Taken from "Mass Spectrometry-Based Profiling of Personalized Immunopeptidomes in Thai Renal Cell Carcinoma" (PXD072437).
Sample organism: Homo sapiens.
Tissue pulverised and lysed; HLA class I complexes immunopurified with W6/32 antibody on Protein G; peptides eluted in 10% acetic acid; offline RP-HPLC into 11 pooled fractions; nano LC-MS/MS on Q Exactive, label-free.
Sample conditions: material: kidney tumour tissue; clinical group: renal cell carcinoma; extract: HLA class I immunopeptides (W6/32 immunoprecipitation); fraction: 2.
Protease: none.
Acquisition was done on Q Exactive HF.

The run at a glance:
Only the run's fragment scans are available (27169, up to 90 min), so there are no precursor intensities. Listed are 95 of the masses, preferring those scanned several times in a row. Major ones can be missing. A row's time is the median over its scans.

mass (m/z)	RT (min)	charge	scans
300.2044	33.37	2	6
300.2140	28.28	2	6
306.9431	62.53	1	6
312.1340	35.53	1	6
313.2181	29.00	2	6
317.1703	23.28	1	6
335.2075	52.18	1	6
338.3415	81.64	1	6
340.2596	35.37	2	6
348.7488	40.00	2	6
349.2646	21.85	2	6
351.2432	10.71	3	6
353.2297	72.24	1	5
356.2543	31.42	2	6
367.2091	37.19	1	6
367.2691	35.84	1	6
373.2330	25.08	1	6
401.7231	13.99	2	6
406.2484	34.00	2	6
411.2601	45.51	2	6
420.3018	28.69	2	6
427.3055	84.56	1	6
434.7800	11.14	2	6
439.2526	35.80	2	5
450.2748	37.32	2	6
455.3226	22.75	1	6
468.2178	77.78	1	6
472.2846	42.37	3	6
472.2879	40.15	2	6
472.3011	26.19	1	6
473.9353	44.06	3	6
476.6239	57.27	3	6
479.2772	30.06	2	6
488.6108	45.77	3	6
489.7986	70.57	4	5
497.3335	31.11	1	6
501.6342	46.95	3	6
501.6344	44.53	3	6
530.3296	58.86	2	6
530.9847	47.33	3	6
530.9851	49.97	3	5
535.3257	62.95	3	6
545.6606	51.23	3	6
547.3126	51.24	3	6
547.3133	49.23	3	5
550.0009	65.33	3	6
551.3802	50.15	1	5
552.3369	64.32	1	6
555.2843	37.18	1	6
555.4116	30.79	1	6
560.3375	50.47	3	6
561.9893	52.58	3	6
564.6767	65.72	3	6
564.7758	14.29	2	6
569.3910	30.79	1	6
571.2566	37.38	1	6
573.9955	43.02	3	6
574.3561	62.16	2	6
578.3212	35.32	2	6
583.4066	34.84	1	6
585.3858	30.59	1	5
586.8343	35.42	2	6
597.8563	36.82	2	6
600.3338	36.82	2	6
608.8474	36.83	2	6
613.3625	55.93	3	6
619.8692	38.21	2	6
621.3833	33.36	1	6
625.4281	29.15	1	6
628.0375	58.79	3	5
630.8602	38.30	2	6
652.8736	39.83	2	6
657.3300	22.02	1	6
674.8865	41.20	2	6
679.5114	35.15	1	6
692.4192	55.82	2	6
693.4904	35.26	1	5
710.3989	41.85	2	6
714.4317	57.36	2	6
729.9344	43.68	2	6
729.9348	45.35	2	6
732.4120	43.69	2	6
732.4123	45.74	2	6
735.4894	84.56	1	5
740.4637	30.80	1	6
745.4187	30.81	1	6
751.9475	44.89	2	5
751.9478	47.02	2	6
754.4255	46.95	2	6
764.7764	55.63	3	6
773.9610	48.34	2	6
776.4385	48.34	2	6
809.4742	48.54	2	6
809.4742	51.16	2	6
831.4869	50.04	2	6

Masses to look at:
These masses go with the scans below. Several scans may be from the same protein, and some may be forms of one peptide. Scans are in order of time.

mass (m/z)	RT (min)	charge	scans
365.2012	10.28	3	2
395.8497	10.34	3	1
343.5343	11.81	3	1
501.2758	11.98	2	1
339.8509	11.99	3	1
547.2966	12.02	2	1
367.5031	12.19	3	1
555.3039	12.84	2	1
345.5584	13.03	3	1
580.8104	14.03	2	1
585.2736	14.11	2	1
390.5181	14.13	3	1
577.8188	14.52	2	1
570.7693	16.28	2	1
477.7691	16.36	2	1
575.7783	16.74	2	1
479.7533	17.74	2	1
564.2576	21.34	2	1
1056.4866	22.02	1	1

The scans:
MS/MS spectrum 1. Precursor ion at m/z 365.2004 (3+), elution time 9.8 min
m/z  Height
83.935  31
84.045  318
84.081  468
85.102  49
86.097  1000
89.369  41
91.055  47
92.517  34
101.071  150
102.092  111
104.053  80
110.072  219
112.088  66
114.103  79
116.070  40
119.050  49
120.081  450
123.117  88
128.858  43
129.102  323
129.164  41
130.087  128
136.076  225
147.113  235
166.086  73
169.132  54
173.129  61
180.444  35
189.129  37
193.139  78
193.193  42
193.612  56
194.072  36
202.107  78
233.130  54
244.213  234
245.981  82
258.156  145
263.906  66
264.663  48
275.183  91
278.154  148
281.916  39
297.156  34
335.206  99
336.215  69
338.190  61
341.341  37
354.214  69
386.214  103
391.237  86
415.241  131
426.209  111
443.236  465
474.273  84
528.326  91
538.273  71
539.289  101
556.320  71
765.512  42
Candidate peptides:
* RTQGLM[Oxidation]IMK (prob. 99%)
Source protein: Receptor-interacting serine/threonine-protein kinase 1 (RIPK1, Q13546)
Explained peaks: 147.113 -> y(1); 278.154 -> y(2); 391.237 -> y(3); 538.273 -> y(4); 258.156 -> b(2); 386.214 -> b(3); 193.612 -> b(3)^2; 443.236 -> b(4); 556.320 -> b(5); 129.102 -> y(1)-H2O; 130.087 -> y(1)-NH3; 474.273 -> y(4)-CH4SO; 426.209 -> b(4)-NH3; 539.289 -> b(5)-NH3; 415.241 -> a(4); 528.326 -> a(5); 84.045 -> imm Q-NH3; 84.081 -> imm K-NH3; 86.097 -> imm L/I; 101.071 -> imm Q; 104.053 -> imm M; 112.088 -> imm R-NH3

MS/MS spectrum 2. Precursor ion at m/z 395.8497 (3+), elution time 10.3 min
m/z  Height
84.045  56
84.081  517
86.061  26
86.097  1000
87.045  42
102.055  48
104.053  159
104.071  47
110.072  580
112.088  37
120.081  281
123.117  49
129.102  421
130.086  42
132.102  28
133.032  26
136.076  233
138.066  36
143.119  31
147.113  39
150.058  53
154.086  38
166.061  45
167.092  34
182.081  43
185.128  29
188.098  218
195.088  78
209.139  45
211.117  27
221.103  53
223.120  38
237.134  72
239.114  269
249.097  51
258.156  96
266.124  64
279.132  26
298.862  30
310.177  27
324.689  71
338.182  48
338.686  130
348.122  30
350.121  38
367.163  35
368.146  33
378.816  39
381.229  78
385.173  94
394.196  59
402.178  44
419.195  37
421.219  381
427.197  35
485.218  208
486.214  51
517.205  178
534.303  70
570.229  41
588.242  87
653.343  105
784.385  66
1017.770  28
Candidate peptides:
* THYDAIM[Oxidation]RY (prob. 99%)
Source protein: ER degradation-enhancing alpha-mannosidase-like protein 3 (EDEM3, Q9BZQ6)
Explained peaks: 182.081 -> y(1); 338.182 -> y(2); 485.218 -> y(3); 239.114 -> b(2); 402.178 -> b(3); 517.205 -> b(4); 588.242 -> b(5); 421.219 -> y(3)-CH4SO; 534.303 -> y(4)-CH4SO; 221.103 -> b(2)-H2O; 570.229 -> b(5)-H2O; 211.117 -> a(2); 185.128 -> int AI; 86.097 -> imm L/I; 104.053 -> imm M; 110.072 -> imm H; 112.088 -> imm R-NH3; 136.076 -> imm Y

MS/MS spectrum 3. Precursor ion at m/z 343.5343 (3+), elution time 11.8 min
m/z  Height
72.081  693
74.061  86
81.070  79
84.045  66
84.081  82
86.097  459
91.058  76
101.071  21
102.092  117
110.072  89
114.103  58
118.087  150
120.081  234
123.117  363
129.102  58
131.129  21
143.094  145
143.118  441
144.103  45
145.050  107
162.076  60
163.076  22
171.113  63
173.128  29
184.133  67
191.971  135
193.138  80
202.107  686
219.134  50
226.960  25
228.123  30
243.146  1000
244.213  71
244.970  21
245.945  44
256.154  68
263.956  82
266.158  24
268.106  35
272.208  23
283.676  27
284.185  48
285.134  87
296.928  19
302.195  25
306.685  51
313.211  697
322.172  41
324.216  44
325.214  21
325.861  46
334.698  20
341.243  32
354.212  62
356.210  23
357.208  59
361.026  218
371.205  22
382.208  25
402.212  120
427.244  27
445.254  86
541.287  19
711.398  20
Candidate peptides:
* GLFHKQVTV (prob. 98%)
Source protein: PDZ domain-containing protein 2 (PDZD2, O15018)
Explained peaks: 118.087 -> y(1); 219.134 -> y(2); 356.210 -> y(6)^2; 171.113 -> b(2); 228.123 -> b(4)^2; 711.398 -> b(6); 143.118 -> a(2); 541.287 -> int FHKQ; 72.081 -> imm V; 74.061 -> imm T; 84.045 -> imm Q-NH3; 84.081 -> imm K-NH3; 86.097 -> imm L/I; 101.071 -> imm Q; 110.072 -> imm H; 120.081 -> imm F

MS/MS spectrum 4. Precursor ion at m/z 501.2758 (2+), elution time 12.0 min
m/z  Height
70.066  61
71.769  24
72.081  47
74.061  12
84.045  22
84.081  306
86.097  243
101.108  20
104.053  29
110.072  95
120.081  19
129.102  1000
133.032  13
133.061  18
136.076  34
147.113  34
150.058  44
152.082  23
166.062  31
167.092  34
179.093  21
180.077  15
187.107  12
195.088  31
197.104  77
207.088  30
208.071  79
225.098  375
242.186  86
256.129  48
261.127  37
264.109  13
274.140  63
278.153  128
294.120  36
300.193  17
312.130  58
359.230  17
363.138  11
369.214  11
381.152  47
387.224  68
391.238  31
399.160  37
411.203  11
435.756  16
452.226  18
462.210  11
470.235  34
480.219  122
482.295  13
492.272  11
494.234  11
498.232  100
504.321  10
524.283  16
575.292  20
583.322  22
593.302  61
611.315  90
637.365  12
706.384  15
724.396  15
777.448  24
Candidate peptides:
* SHSSVILKM (prob. 99%)
Source protein: Cyclin-T1 (CCNT1, O60563)
Explained peaks: 150.058 -> y(1); 278.153 -> y(2); 391.238 -> y(3); 504.321 -> y(4); 777.448 -> y(7); 225.098 -> b(2); 312.130 -> b(3); 399.160 -> b(4); 498.232 -> b(5); 611.315 -> b(6); 724.396 -> b(7); 261.127 -> y(2)-NH3; 207.088 -> b(2)-H2O; 294.120 -> b(3)-H2O; 381.152 -> b(4)-H2O; 480.219 -> b(5)-H2O; 593.302 -> b(6)-H2O; 706.384 -> b(7)-H2O; 197.104 -> a(2); 470.235 -> a(5); 583.322 -> a(6); 492.272 -> prec-H2O^2; 187.107 -> int SV; 242.186 -> int LK; 256.129 -> int SSV-H2O; 274.140 -> int SSV; 300.193 -> int SVI; 387.224 -> int SSVI; 72.081 -> imm V; 84.081 -> imm K-NH3; 86.097 -> imm L/I; 101.108 -> imm K; 104.053 -> imm M; 110.072 -> imm H

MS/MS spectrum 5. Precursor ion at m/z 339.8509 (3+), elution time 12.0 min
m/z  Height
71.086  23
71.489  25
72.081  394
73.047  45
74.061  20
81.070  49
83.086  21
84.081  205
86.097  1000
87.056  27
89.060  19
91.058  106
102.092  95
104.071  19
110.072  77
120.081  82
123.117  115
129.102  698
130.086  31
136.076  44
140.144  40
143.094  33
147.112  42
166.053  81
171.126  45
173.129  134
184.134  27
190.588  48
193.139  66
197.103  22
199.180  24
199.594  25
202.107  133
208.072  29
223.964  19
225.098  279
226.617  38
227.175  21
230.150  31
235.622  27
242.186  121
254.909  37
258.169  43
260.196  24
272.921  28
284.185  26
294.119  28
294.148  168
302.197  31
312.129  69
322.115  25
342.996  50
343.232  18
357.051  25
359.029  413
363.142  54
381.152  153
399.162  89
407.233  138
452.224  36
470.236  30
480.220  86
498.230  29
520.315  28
Against scan 4, the neutral mass is about 15.99 Da heavier. Shared peaks include scan 4's b(2), b(3), b(4) and b(5). Shifted by that mass: that scan's y(1) to 166.053, y(2) to 294.148, y(3) to 407.233, y(4) to 520.315.
Candidate peptides:
* SHSSVILKM[Oxidation] (prob. 99%)
Source protein: Cyclin-T1 (CCNT1, O60563)
Explained peaks: 166.053 -> y(1); 294.148 -> y(2); 407.233 -> y(3); 520.315 -> y(4); 225.098 -> b(2); 312.129 -> b(3); 399.162 -> b(4); 498.230 -> b(5); 230.150 -> y(2)-CH4SO; 343.232 -> y(3)-CH4SO; 294.119 -> b(3)-H2O; 381.152 -> b(4)-H2O; 480.220 -> b(5)-H2O; 197.103 -> a(2); 470.236 -> a(5); 199.180 -> int IL-CO; 227.175 -> int IL; 242.186 -> int LK; 72.081 -> imm V; 84.081 -> imm K-NH3; 86.097 -> imm L/I; 110.072 -> imm H

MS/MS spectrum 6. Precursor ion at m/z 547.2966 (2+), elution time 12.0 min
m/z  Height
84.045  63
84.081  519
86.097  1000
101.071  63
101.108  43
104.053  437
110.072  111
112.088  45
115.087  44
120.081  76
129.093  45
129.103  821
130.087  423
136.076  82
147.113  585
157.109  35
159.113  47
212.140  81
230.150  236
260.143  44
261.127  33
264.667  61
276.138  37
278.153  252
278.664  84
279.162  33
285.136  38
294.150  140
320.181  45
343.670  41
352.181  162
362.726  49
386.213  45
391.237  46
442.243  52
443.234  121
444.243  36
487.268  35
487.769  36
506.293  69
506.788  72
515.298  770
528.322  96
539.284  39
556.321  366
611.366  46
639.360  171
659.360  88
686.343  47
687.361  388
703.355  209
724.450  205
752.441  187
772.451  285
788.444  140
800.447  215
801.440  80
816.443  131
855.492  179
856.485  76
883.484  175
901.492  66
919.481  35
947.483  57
The same neutral mass as scan 1, in a different charge state, but 2 min later. Recurring here: that scan's b(3), b(4), b(5), y(1), y(2) and y(3).
Candidate peptides:
* RTQGLM[Oxidation]IMK (prob. 99%)
Source protein: Receptor-interacting serine/threonine-protein kinase 1 (RIPK1, Q13546)
Explained peaks: 147.113 -> y(1); 278.153 -> y(2); 391.237 -> y(3); 386.213 -> b(3); 443.234 -> b(4); 556.321 -> b(5); 278.664 -> b(5)^2; 703.355 -> b(6); 352.181 -> b(6)^2; 816.443 -> b(7); 947.483 -> b(8); 129.103 -> y(1)-H2O; 130.087 -> y(1)-NH3; 260.143 -> y(2)-H2O; 261.127 -> y(2)-NH3; 919.481 -> y(8)-H2O; 639.360 -> b(6)-CH4SO; 343.670 -> b(6)-NH3^2; 752.441 -> b(7)-CH4SO; 883.484 -> b(8)-CH4SO; 528.322 -> a(5); 788.444 -> a(7); 515.298 -> prec-CH4SO^2; 84.045 -> imm Q-NH3; 84.081 -> imm K-NH3; 86.097 -> imm L/I; 101.071 -> imm Q; 101.108 -> imm K; 104.053 -> imm M; 112.088 -> imm R-NH3

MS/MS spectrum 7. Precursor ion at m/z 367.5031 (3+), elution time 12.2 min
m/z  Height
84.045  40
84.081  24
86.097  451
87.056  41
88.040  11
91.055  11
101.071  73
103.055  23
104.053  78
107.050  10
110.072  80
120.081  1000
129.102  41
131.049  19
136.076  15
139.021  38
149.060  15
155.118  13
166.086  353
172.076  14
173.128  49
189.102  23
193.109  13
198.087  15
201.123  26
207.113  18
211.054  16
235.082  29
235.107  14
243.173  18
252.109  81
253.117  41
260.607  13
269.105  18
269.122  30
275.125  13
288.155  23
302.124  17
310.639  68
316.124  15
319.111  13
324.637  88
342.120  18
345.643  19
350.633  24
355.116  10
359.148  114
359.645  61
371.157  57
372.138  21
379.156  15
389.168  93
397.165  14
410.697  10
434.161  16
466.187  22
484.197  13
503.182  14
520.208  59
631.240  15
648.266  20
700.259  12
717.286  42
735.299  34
Candidate peptides:
* NHHMQSISF (prob. 99%)
Source protein: SHC-transforming protein 1 (SHC1, P29353) (or a close relative)
Explained peaks: 166.086 -> y(1); 253.117 -> y(2); 252.109 -> b(2); 389.168 -> b(3); 520.208 -> b(4); 260.607 -> b(4)^2; 648.266 -> b(5); 324.637 -> b(5)^2; 735.299 -> b(6); 235.107 -> y(2)-H2O; 235.082 -> b(2)-NH3; 371.157 -> b(3)-H2O; 372.138 -> b(3)-NH3; 503.182 -> b(4)-NH3; 631.240 -> b(5)-NH3; 316.124 -> b(5)-NH3^2; 717.286 -> b(6)-H2O; 359.148 -> b(6)-H2O^2; 87.056 -> a(1); 173.128 -> int SI-CO; 201.123 -> int SI; 269.105 -> int HM; 275.125 -> int HH; 288.155 -> int SIS; 397.165 -> int HMQ; 484.197 -> int HMQS; 84.045 -> imm Q-NH3; 86.097 -> imm L/I; 101.071 -> imm Q; 104.053 -> imm M; 110.072 -> imm H; 120.081 -> imm F

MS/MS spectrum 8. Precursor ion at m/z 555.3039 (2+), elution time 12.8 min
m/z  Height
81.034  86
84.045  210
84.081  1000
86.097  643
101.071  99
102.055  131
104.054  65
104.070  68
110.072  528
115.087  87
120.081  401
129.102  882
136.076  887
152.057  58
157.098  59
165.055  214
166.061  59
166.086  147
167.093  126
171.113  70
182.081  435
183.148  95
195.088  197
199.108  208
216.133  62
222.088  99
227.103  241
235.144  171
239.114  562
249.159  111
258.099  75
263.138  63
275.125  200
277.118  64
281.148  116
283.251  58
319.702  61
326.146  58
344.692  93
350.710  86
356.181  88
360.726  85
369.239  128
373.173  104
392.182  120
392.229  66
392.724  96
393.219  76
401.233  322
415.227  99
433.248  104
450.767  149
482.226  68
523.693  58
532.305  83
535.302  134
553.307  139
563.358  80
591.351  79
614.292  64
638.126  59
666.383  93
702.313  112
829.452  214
Candidate peptides:
* THSKVLYVY (prob. 99%)
Source protein: U3 small nucleolar RNA-associated protein 18 homolog (UTP18, Q9Y5J1)
Explained peaks: 182.081 -> y(1); 281.148 -> y(2); 239.114 -> b(2); 326.146 -> b(3); 553.307 -> b(5); 666.383 -> b(6); 829.452 -> b(7); 415.227 -> b(7)^2; 263.138 -> y(2)-H2O; 535.302 -> b(5)-H2O; 84.081 -> imm K-NH3; 86.097 -> imm L/I; 110.072 -> imm H; 136.076 -> imm Y

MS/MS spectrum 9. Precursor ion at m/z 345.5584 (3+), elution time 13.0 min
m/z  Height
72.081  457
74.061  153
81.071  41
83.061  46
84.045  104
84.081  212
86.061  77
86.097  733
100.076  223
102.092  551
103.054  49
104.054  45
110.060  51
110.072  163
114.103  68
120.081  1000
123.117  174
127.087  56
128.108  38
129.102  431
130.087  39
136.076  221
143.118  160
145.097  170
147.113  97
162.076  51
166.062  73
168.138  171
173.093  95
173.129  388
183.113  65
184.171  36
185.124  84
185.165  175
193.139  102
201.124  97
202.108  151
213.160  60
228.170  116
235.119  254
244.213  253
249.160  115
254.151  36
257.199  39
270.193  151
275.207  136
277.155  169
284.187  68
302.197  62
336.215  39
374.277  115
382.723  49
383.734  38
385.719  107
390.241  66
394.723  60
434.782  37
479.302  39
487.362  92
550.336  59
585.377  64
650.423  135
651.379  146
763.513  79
Candidate peptides:
* ATVLYIVKK (prob. 99%)
Source protein: Vesicle transport protein SEC20 (BNIP1, Q12981)
Explained peaks: 147.113 -> y(1); 74.061 -> y(1)^2; 275.207 -> y(2); 374.277 -> y(3); 487.362 -> y(4); 650.423 -> y(5); 763.513 -> y(6); 173.093 -> b(2); 129.102 -> y(1)-H2O; 130.087 -> y(1)-NH3; 257.199 -> y(2)-H2O; 254.151 -> b(3)-H2O; 145.097 -> a(2); 390.241 -> int LYI; 72.081 -> imm V; 84.081 -> imm K-NH3; 86.097 -> imm L/I; 136.076 -> imm Y

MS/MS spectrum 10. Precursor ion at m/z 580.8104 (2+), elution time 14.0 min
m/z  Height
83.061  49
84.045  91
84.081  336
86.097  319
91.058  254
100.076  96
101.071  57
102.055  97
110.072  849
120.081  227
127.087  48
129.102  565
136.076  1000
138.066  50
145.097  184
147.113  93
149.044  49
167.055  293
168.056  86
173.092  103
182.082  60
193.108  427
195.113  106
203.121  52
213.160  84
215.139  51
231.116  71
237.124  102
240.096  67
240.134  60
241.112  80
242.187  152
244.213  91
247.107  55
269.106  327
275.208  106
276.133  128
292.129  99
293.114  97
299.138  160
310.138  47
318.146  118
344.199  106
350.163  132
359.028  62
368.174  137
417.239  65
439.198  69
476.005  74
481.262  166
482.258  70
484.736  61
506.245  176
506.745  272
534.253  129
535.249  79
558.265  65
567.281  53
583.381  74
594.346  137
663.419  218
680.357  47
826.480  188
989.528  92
Candidate peptides:
* HMVLLKEQY (prob. 99%)
Source protein: Synaptojanin-2 (SYNJ2, O15056)
Explained peaks: 182.082 -> y(1); 310.138 -> y(2); 567.281 -> y(4); 680.357 -> y(5); 269.106 -> b(2); 368.174 -> b(3); 481.262 -> b(4); 594.346 -> b(5); 292.129 -> y(2)-H2O; 293.114 -> y(2)-NH3; 350.163 -> b(3)-H2O; 417.239 -> b(7)-H2O^2; 241.112 -> a(2); 344.199 -> int MVL; 84.045 -> imm E-H2O; 84.081 -> imm K-NH3; 86.097 -> imm L/I; 101.071 -> imm Q; 102.055 -> imm E; 110.072 -> imm H; 136.076 -> imm Y

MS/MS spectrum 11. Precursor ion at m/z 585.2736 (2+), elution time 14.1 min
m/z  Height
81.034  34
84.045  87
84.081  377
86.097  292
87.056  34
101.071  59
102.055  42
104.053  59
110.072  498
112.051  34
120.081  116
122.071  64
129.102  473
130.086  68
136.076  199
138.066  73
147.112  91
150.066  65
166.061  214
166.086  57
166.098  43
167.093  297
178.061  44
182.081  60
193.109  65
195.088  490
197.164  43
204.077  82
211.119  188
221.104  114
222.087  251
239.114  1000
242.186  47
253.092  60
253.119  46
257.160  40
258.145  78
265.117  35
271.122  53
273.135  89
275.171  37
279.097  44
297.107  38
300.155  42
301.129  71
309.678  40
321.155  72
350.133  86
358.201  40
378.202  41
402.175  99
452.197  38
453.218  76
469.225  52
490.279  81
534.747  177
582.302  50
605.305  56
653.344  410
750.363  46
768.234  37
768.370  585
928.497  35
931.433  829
Against scan 2, the neutral mass is about 15.99 Da lighter. The peaks in common include that scan's b(2), b(3) and y(1). Shifted by that mass: that scan's y(3) to 469.225.
Candidate peptides:
* THYDAIMRY (prob. 99%)
Source protein: ER degradation-enhancing alpha-mannosidase-like protein 3 (EDEM3, Q9BZQ6)
Explained peaks: 182.081 -> y(1); 469.225 -> y(3); 582.302 -> y(4); 653.344 -> y(5); 768.370 -> y(6); 931.433 -> y(7); 534.747 -> y(8)^2; 239.114 -> b(2); 402.175 -> b(3); 321.155 -> y(2)-NH3; 452.197 -> y(3)-NH3; 750.363 -> y(6)-H2O; 221.104 -> b(2)-H2O; 211.119 -> a(2); 273.135 -> int HY-CO; 279.097 -> int YD; 300.155 -> int DAI; 301.129 -> int HY; 350.133 -> int YDA; 86.097 -> imm L/I; 104.053 -> imm M; 110.072 -> imm H; 136.076 -> imm Y

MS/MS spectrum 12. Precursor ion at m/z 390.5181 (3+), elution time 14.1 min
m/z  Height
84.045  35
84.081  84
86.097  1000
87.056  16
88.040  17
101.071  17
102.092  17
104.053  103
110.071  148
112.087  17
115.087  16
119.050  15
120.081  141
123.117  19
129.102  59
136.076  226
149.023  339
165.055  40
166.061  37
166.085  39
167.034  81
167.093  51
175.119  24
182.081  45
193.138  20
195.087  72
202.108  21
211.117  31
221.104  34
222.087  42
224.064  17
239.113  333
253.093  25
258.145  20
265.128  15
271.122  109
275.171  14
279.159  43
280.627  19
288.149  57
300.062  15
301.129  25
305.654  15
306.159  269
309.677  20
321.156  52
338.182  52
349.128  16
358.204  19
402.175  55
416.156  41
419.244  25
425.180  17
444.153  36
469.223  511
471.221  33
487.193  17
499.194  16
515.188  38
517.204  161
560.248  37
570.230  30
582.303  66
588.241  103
Same neutral mass as scan 11, in a different charge state and at about the same time. Recurring here: scan 11's b(2), b(3), y(1), y(3) and y(4).
Candidate peptides:
* THYDAIMRY (prob. 99%)
Source protein: ER degradation-enhancing alpha-mannosidase-like protein 3 (EDEM3, Q9BZQ6)
Explained peaks: 182.081 -> y(1); 338.182 -> y(2); 469.223 -> y(3); 582.303 -> y(4); 239.113 -> b(2); 402.175 -> b(3); 517.204 -> b(4); 588.241 -> b(5); 321.156 -> y(2)-NH3; 221.104 -> b(2)-H2O; 499.194 -> b(4)-H2O; 570.230 -> b(5)-H2O; 211.117 -> a(2); 560.248 -> a(5); 288.149 -> int MR; 301.129 -> int HY; 416.156 -> int HYD; 487.193 -> int HYDA; 86.097 -> imm L/I; 88.040 -> imm D; 104.053 -> imm M; 110.071 -> imm H; 112.087 -> imm R-NH3; 136.076 -> imm Y

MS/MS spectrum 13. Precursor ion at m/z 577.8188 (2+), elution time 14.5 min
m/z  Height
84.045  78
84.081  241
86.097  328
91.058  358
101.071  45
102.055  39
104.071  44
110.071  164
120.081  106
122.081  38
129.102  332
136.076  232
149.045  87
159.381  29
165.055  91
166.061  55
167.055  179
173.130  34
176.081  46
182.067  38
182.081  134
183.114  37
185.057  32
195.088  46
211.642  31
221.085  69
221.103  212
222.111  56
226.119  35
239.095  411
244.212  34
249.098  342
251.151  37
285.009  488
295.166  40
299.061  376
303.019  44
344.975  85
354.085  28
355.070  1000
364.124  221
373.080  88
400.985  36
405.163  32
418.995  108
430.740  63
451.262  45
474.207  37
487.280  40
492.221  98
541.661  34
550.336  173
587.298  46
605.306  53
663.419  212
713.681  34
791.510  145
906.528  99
Candidate peptides:
* [Gln->pyro-Glu]-QHDKLVRLY (prob. 99%)
Source protein: Tyrosine-protein kinase Lyn (LYN, P07948)
Explained peaks: 182.081 -> y(1); 295.166 -> y(2); 451.262 -> y(3); 550.336 -> y(4); 663.419 -> y(5); 791.510 -> y(6); 906.528 -> y(7); 249.098 -> b(2); 364.124 -> b(3); 492.221 -> b(4); 605.306 -> b(5); 430.740 -> b(7)^2; 487.280 -> b(8)^2; 474.207 -> b(4)-H2O; 587.298 -> b(5)-H2O; 84.045 -> a(1); 221.103 -> a(2); 84.081 -> imm K-NH3; 86.097 -> imm L/I; 101.071 -> imm Q; 110.071 -> imm H; 136.076 -> imm Y

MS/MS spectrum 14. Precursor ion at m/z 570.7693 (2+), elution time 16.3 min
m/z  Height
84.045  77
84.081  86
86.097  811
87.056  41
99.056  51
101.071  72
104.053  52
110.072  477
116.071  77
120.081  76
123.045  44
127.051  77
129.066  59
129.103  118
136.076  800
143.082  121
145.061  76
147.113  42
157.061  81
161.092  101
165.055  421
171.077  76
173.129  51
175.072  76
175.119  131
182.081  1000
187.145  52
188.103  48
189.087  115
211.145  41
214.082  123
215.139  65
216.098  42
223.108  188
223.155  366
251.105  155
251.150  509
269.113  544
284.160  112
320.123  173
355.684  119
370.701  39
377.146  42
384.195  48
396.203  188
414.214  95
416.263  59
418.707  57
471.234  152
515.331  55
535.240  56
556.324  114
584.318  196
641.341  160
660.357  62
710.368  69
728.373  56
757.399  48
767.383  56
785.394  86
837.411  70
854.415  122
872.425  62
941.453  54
Candidate peptides:
* HLYGLGSGSSY (prob. 99%)
Source protein: CCR4-NOT transcription complex subunit 7 (CNOT7, Q9UIV1)
Explained peaks: 182.081 -> y(1); 269.113 -> y(2); 251.150 -> b(2); 414.214 -> b(3); 471.234 -> b(4); 584.318 -> b(5); 641.341 -> b(6); 728.373 -> b(7); 785.394 -> b(8); 872.425 -> b(9); 251.105 -> y(2)-H2O; 396.203 -> b(3)-H2O; 710.368 -> b(7)-H2O; 355.684 -> b(7)-H2O^2; 767.383 -> b(8)-H2O; 384.195 -> b(8)-H2O^2; 854.415 -> b(9)-H2O; 941.453 -> b(10)-H2O; 223.155 -> a(2); 556.324 -> a(5); 757.399 -> a(8); 127.051 -> int GS-H2O; 145.061 -> int GS; 157.061 -> int SS-H2O; 175.072 -> int SS; 86.097 -> imm L/I; 110.072 -> imm H; 136.076 -> imm Y

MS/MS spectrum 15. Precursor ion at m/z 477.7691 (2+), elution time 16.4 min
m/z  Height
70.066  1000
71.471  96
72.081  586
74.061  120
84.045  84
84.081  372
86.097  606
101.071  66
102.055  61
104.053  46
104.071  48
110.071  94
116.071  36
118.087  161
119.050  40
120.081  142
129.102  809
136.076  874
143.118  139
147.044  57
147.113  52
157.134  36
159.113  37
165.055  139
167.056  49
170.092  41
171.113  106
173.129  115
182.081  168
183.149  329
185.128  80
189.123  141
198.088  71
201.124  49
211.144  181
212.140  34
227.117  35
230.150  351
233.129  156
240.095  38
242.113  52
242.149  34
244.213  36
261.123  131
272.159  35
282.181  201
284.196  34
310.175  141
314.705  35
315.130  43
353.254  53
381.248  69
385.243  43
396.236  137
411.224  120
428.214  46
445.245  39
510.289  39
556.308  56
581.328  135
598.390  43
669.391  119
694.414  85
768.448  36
Candidate peptides:
* YPLAVTKY (prob. 99%)
Source protein: Diamine oxidase [copper-containing] (AOC1, P19801)
Explained peaks: 182.081 -> y(1); 310.175 -> y(2); 411.224 -> y(3); 510.289 -> y(4); 581.328 -> y(5); 694.414 -> y(6); 396.236 -> y(7)^2; 261.123 -> b(2); 445.245 -> b(4); 233.129 -> a(2); 143.118 -> int AV-CO; 157.134 -> int LA-CO; 171.113 -> int AV; 173.129 -> int VT-CO; 183.149 -> int PL-CO; 185.128 -> int LA; 201.124 -> int VT; 211.144 -> int PL; 212.140 -> int TK-H2O; 230.150 -> int TK; 272.159 -> int AVT; 282.181 -> int PLA; 284.196 -> int LAV; 381.248 -> int PLAV; 385.243 -> int LAVT; 70.066 -> imm P; 72.081 -> imm V; 74.061 -> imm T; 84.081 -> imm K-NH3; 86.097 -> imm L/I; 136.076 -> imm Y

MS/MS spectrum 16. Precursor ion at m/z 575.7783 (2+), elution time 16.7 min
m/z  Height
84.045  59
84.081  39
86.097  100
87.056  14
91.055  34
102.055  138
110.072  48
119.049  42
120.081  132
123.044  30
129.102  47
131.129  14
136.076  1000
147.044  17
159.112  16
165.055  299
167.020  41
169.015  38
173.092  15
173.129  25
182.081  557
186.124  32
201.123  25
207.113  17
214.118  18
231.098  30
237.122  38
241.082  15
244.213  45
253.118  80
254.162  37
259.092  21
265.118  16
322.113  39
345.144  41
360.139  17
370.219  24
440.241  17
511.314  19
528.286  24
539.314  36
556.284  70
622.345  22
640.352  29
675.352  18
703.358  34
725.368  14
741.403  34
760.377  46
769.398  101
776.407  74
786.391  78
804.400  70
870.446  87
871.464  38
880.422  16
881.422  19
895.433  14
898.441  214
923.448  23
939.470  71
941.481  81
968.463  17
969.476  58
Candidate peptides:
* RPWVTEEAY (prob. 99%)
Source protein: Filamin-B (FLNB, O75369)
Explained peaks: 182.081 -> y(1); 253.118 -> y(2); 254.162 -> b(2); 440.241 -> b(3); 539.314 -> b(4); 640.352 -> b(5); 769.398 -> b(6); 898.441 -> b(7); 969.476 -> b(8); 622.345 -> b(5)-H2O; 880.422 -> b(7)-H2O; 881.422 -> b(7)-NH3; 511.314 -> a(4); 741.403 -> a(6); 870.446 -> a(7); 941.481 -> a(8); 173.129 -> int VT-CO; 201.123 -> int VT; 231.098 -> int TE; 241.082 -> int EE-H2O; 259.092 -> int EE; 360.139 -> int TEE; 84.045 -> imm E-H2O; 102.055 -> imm E; 136.076 -> imm Y

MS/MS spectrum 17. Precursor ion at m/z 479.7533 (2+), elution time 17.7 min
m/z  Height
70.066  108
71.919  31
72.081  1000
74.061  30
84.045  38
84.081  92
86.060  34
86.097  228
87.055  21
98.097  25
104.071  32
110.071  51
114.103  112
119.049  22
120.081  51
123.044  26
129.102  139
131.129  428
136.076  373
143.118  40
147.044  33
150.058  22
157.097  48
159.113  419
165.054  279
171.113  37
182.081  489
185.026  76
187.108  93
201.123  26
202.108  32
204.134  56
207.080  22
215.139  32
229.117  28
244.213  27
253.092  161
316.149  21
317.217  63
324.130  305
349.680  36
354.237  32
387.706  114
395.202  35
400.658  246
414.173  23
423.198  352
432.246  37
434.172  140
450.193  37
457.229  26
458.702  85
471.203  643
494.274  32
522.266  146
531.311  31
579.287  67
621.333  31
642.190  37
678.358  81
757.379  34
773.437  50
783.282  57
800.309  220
Candidate peptides:
* DHAVVVGVY (prob. 95%)
Source protein: RNA 2'-O-methyltransferase FBLL1 (FBLL1, A6NHQ2) (or a close relative)
Explained peaks: 182.081 -> y(1); 253.092 -> b(2); 324.130 -> b(3); 423.198 -> b(4); 522.266 -> b(5); 621.333 -> b(6); 678.358 -> b(7); 395.202 -> a(4); 494.274 -> a(5); 72.081 -> imm V; 110.071 -> imm H; 136.076 -> imm Y

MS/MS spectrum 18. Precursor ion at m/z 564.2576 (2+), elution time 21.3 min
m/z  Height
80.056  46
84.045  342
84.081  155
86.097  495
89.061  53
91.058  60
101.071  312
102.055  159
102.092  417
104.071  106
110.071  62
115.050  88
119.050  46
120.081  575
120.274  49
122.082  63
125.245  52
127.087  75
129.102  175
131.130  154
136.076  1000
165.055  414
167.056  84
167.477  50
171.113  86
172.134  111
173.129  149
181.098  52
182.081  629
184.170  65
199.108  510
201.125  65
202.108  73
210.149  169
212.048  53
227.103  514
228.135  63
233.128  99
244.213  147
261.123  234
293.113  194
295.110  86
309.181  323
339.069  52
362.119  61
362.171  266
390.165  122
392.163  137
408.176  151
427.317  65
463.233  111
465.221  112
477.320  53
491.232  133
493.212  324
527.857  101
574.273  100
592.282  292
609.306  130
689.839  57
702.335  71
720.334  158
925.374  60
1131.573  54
Candidate peptides:
* TPYMVQPEY (prob. 99%)
Source protein: LIM domain-binding protein 2 (LDB2, O43679)
Explained peaks: 182.081 -> y(1); 408.176 -> y(3); 199.108 -> b(2); 362.171 -> b(3); 493.212 -> b(4); 592.282 -> b(5); 720.334 -> b(6); 293.113 -> y(2)-H2O; 390.165 -> y(3)-H2O; 181.098 -> b(2)-H2O; 574.273 -> b(5)-H2O; 171.113 -> a(2); 392.163 -> int PYM; 491.232 -> int PYMV; 84.045 -> imm E-H2O; 101.071 -> imm Q; 102.055 -> imm E; 136.076 -> imm Y

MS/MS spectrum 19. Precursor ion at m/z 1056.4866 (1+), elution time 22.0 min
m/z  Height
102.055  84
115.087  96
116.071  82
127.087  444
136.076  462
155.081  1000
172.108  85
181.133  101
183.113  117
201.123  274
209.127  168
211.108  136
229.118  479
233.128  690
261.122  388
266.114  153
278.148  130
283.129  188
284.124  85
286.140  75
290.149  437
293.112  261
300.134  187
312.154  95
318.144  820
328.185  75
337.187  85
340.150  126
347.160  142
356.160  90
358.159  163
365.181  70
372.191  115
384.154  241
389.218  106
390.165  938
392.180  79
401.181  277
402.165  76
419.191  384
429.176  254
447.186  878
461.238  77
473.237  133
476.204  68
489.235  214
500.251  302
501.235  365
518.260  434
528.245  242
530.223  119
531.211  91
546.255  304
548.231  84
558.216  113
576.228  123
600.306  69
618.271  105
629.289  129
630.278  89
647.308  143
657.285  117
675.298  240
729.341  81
Candidate peptides:
* GPYEVEVTY (prob. 99%)
Source protein: Filamin-A (FLNA, P21333)
Explained peaks: 283.129 -> y(2); 155.081 -> b(2); 318.144 -> b(3); 447.186 -> b(4); 546.255 -> b(5); 675.298 -> b(6); 429.176 -> b(4)-H2O; 528.245 -> b(5)-H2O; 657.285 -> b(6)-H2O; 127.087 -> a(2); 290.149 -> a(3); 419.191 -> a(4); 518.260 -> a(5); 328.185 -> int VEV; 340.150 -> int EVE-H2O; 358.159 -> int EVE; 390.165 -> int PYE; 392.180 -> int YEV; 489.235 -> int PYEV; 102.055 -> imm E; 136.076 -> imm Y

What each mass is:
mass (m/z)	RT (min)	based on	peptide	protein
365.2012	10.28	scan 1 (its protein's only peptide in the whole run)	RTQGLM[Oxidation]IMK	RIPK1 (rests on one peptide)
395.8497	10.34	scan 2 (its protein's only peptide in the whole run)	THYDAIM[Oxidation]RY	EDEM3 (rests on one peptide)
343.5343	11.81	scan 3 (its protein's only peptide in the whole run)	GLFHKQVTV	PDZD2 (rests on one peptide)
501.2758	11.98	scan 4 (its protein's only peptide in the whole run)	SHSSVILKM	CCNT1 (rests on one peptide)
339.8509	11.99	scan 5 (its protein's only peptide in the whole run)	SHSSVILKM[Oxidation]	CCNT1 (rests on one peptide)
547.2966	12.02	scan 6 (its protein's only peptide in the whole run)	RTQGLM[Oxidation]IMK	RIPK1 (rests on one peptide)
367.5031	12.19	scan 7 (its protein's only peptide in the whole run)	NHHMQSISF	SHC1 (or a close relative) (rests on one peptide)
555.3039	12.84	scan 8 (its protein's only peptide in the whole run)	THSKVLYVY	UTP18 (rests on one peptide)
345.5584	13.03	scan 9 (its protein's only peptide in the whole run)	ATVLYIVKK	BNIP1 (rests on one peptide)
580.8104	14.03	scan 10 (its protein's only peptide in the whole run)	HMVLLKEQY	SYNJ2 (rests on one peptide)
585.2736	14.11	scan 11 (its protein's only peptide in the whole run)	THYDAIMRY	EDEM3 (rests on one peptide)
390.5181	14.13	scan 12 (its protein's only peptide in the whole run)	THYDAIMRY	EDEM3 (rests on one peptide)
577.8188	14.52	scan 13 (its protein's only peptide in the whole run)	[Gln->pyro-Glu]-QHDKLVRLY	LYN (rests on one peptide)
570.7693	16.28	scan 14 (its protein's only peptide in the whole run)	HLYGLGSGSSY	CNOT7 (rests on one peptide)
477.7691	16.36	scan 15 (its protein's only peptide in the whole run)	YPLAVTKY	AOC1 (rests on one peptide)
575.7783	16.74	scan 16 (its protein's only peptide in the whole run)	RPWVTEEAY	FLNB (rests on one peptide)
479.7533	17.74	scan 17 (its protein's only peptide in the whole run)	DHAVVVGVY	FBLL1 (or a close relative) (rests on one peptide)
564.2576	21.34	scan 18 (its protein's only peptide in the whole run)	TPYMVQPEY	LDB2 (rests on one peptide)
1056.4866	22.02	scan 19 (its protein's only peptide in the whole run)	GPYEVEVTY	FLNA (rests on one peptide)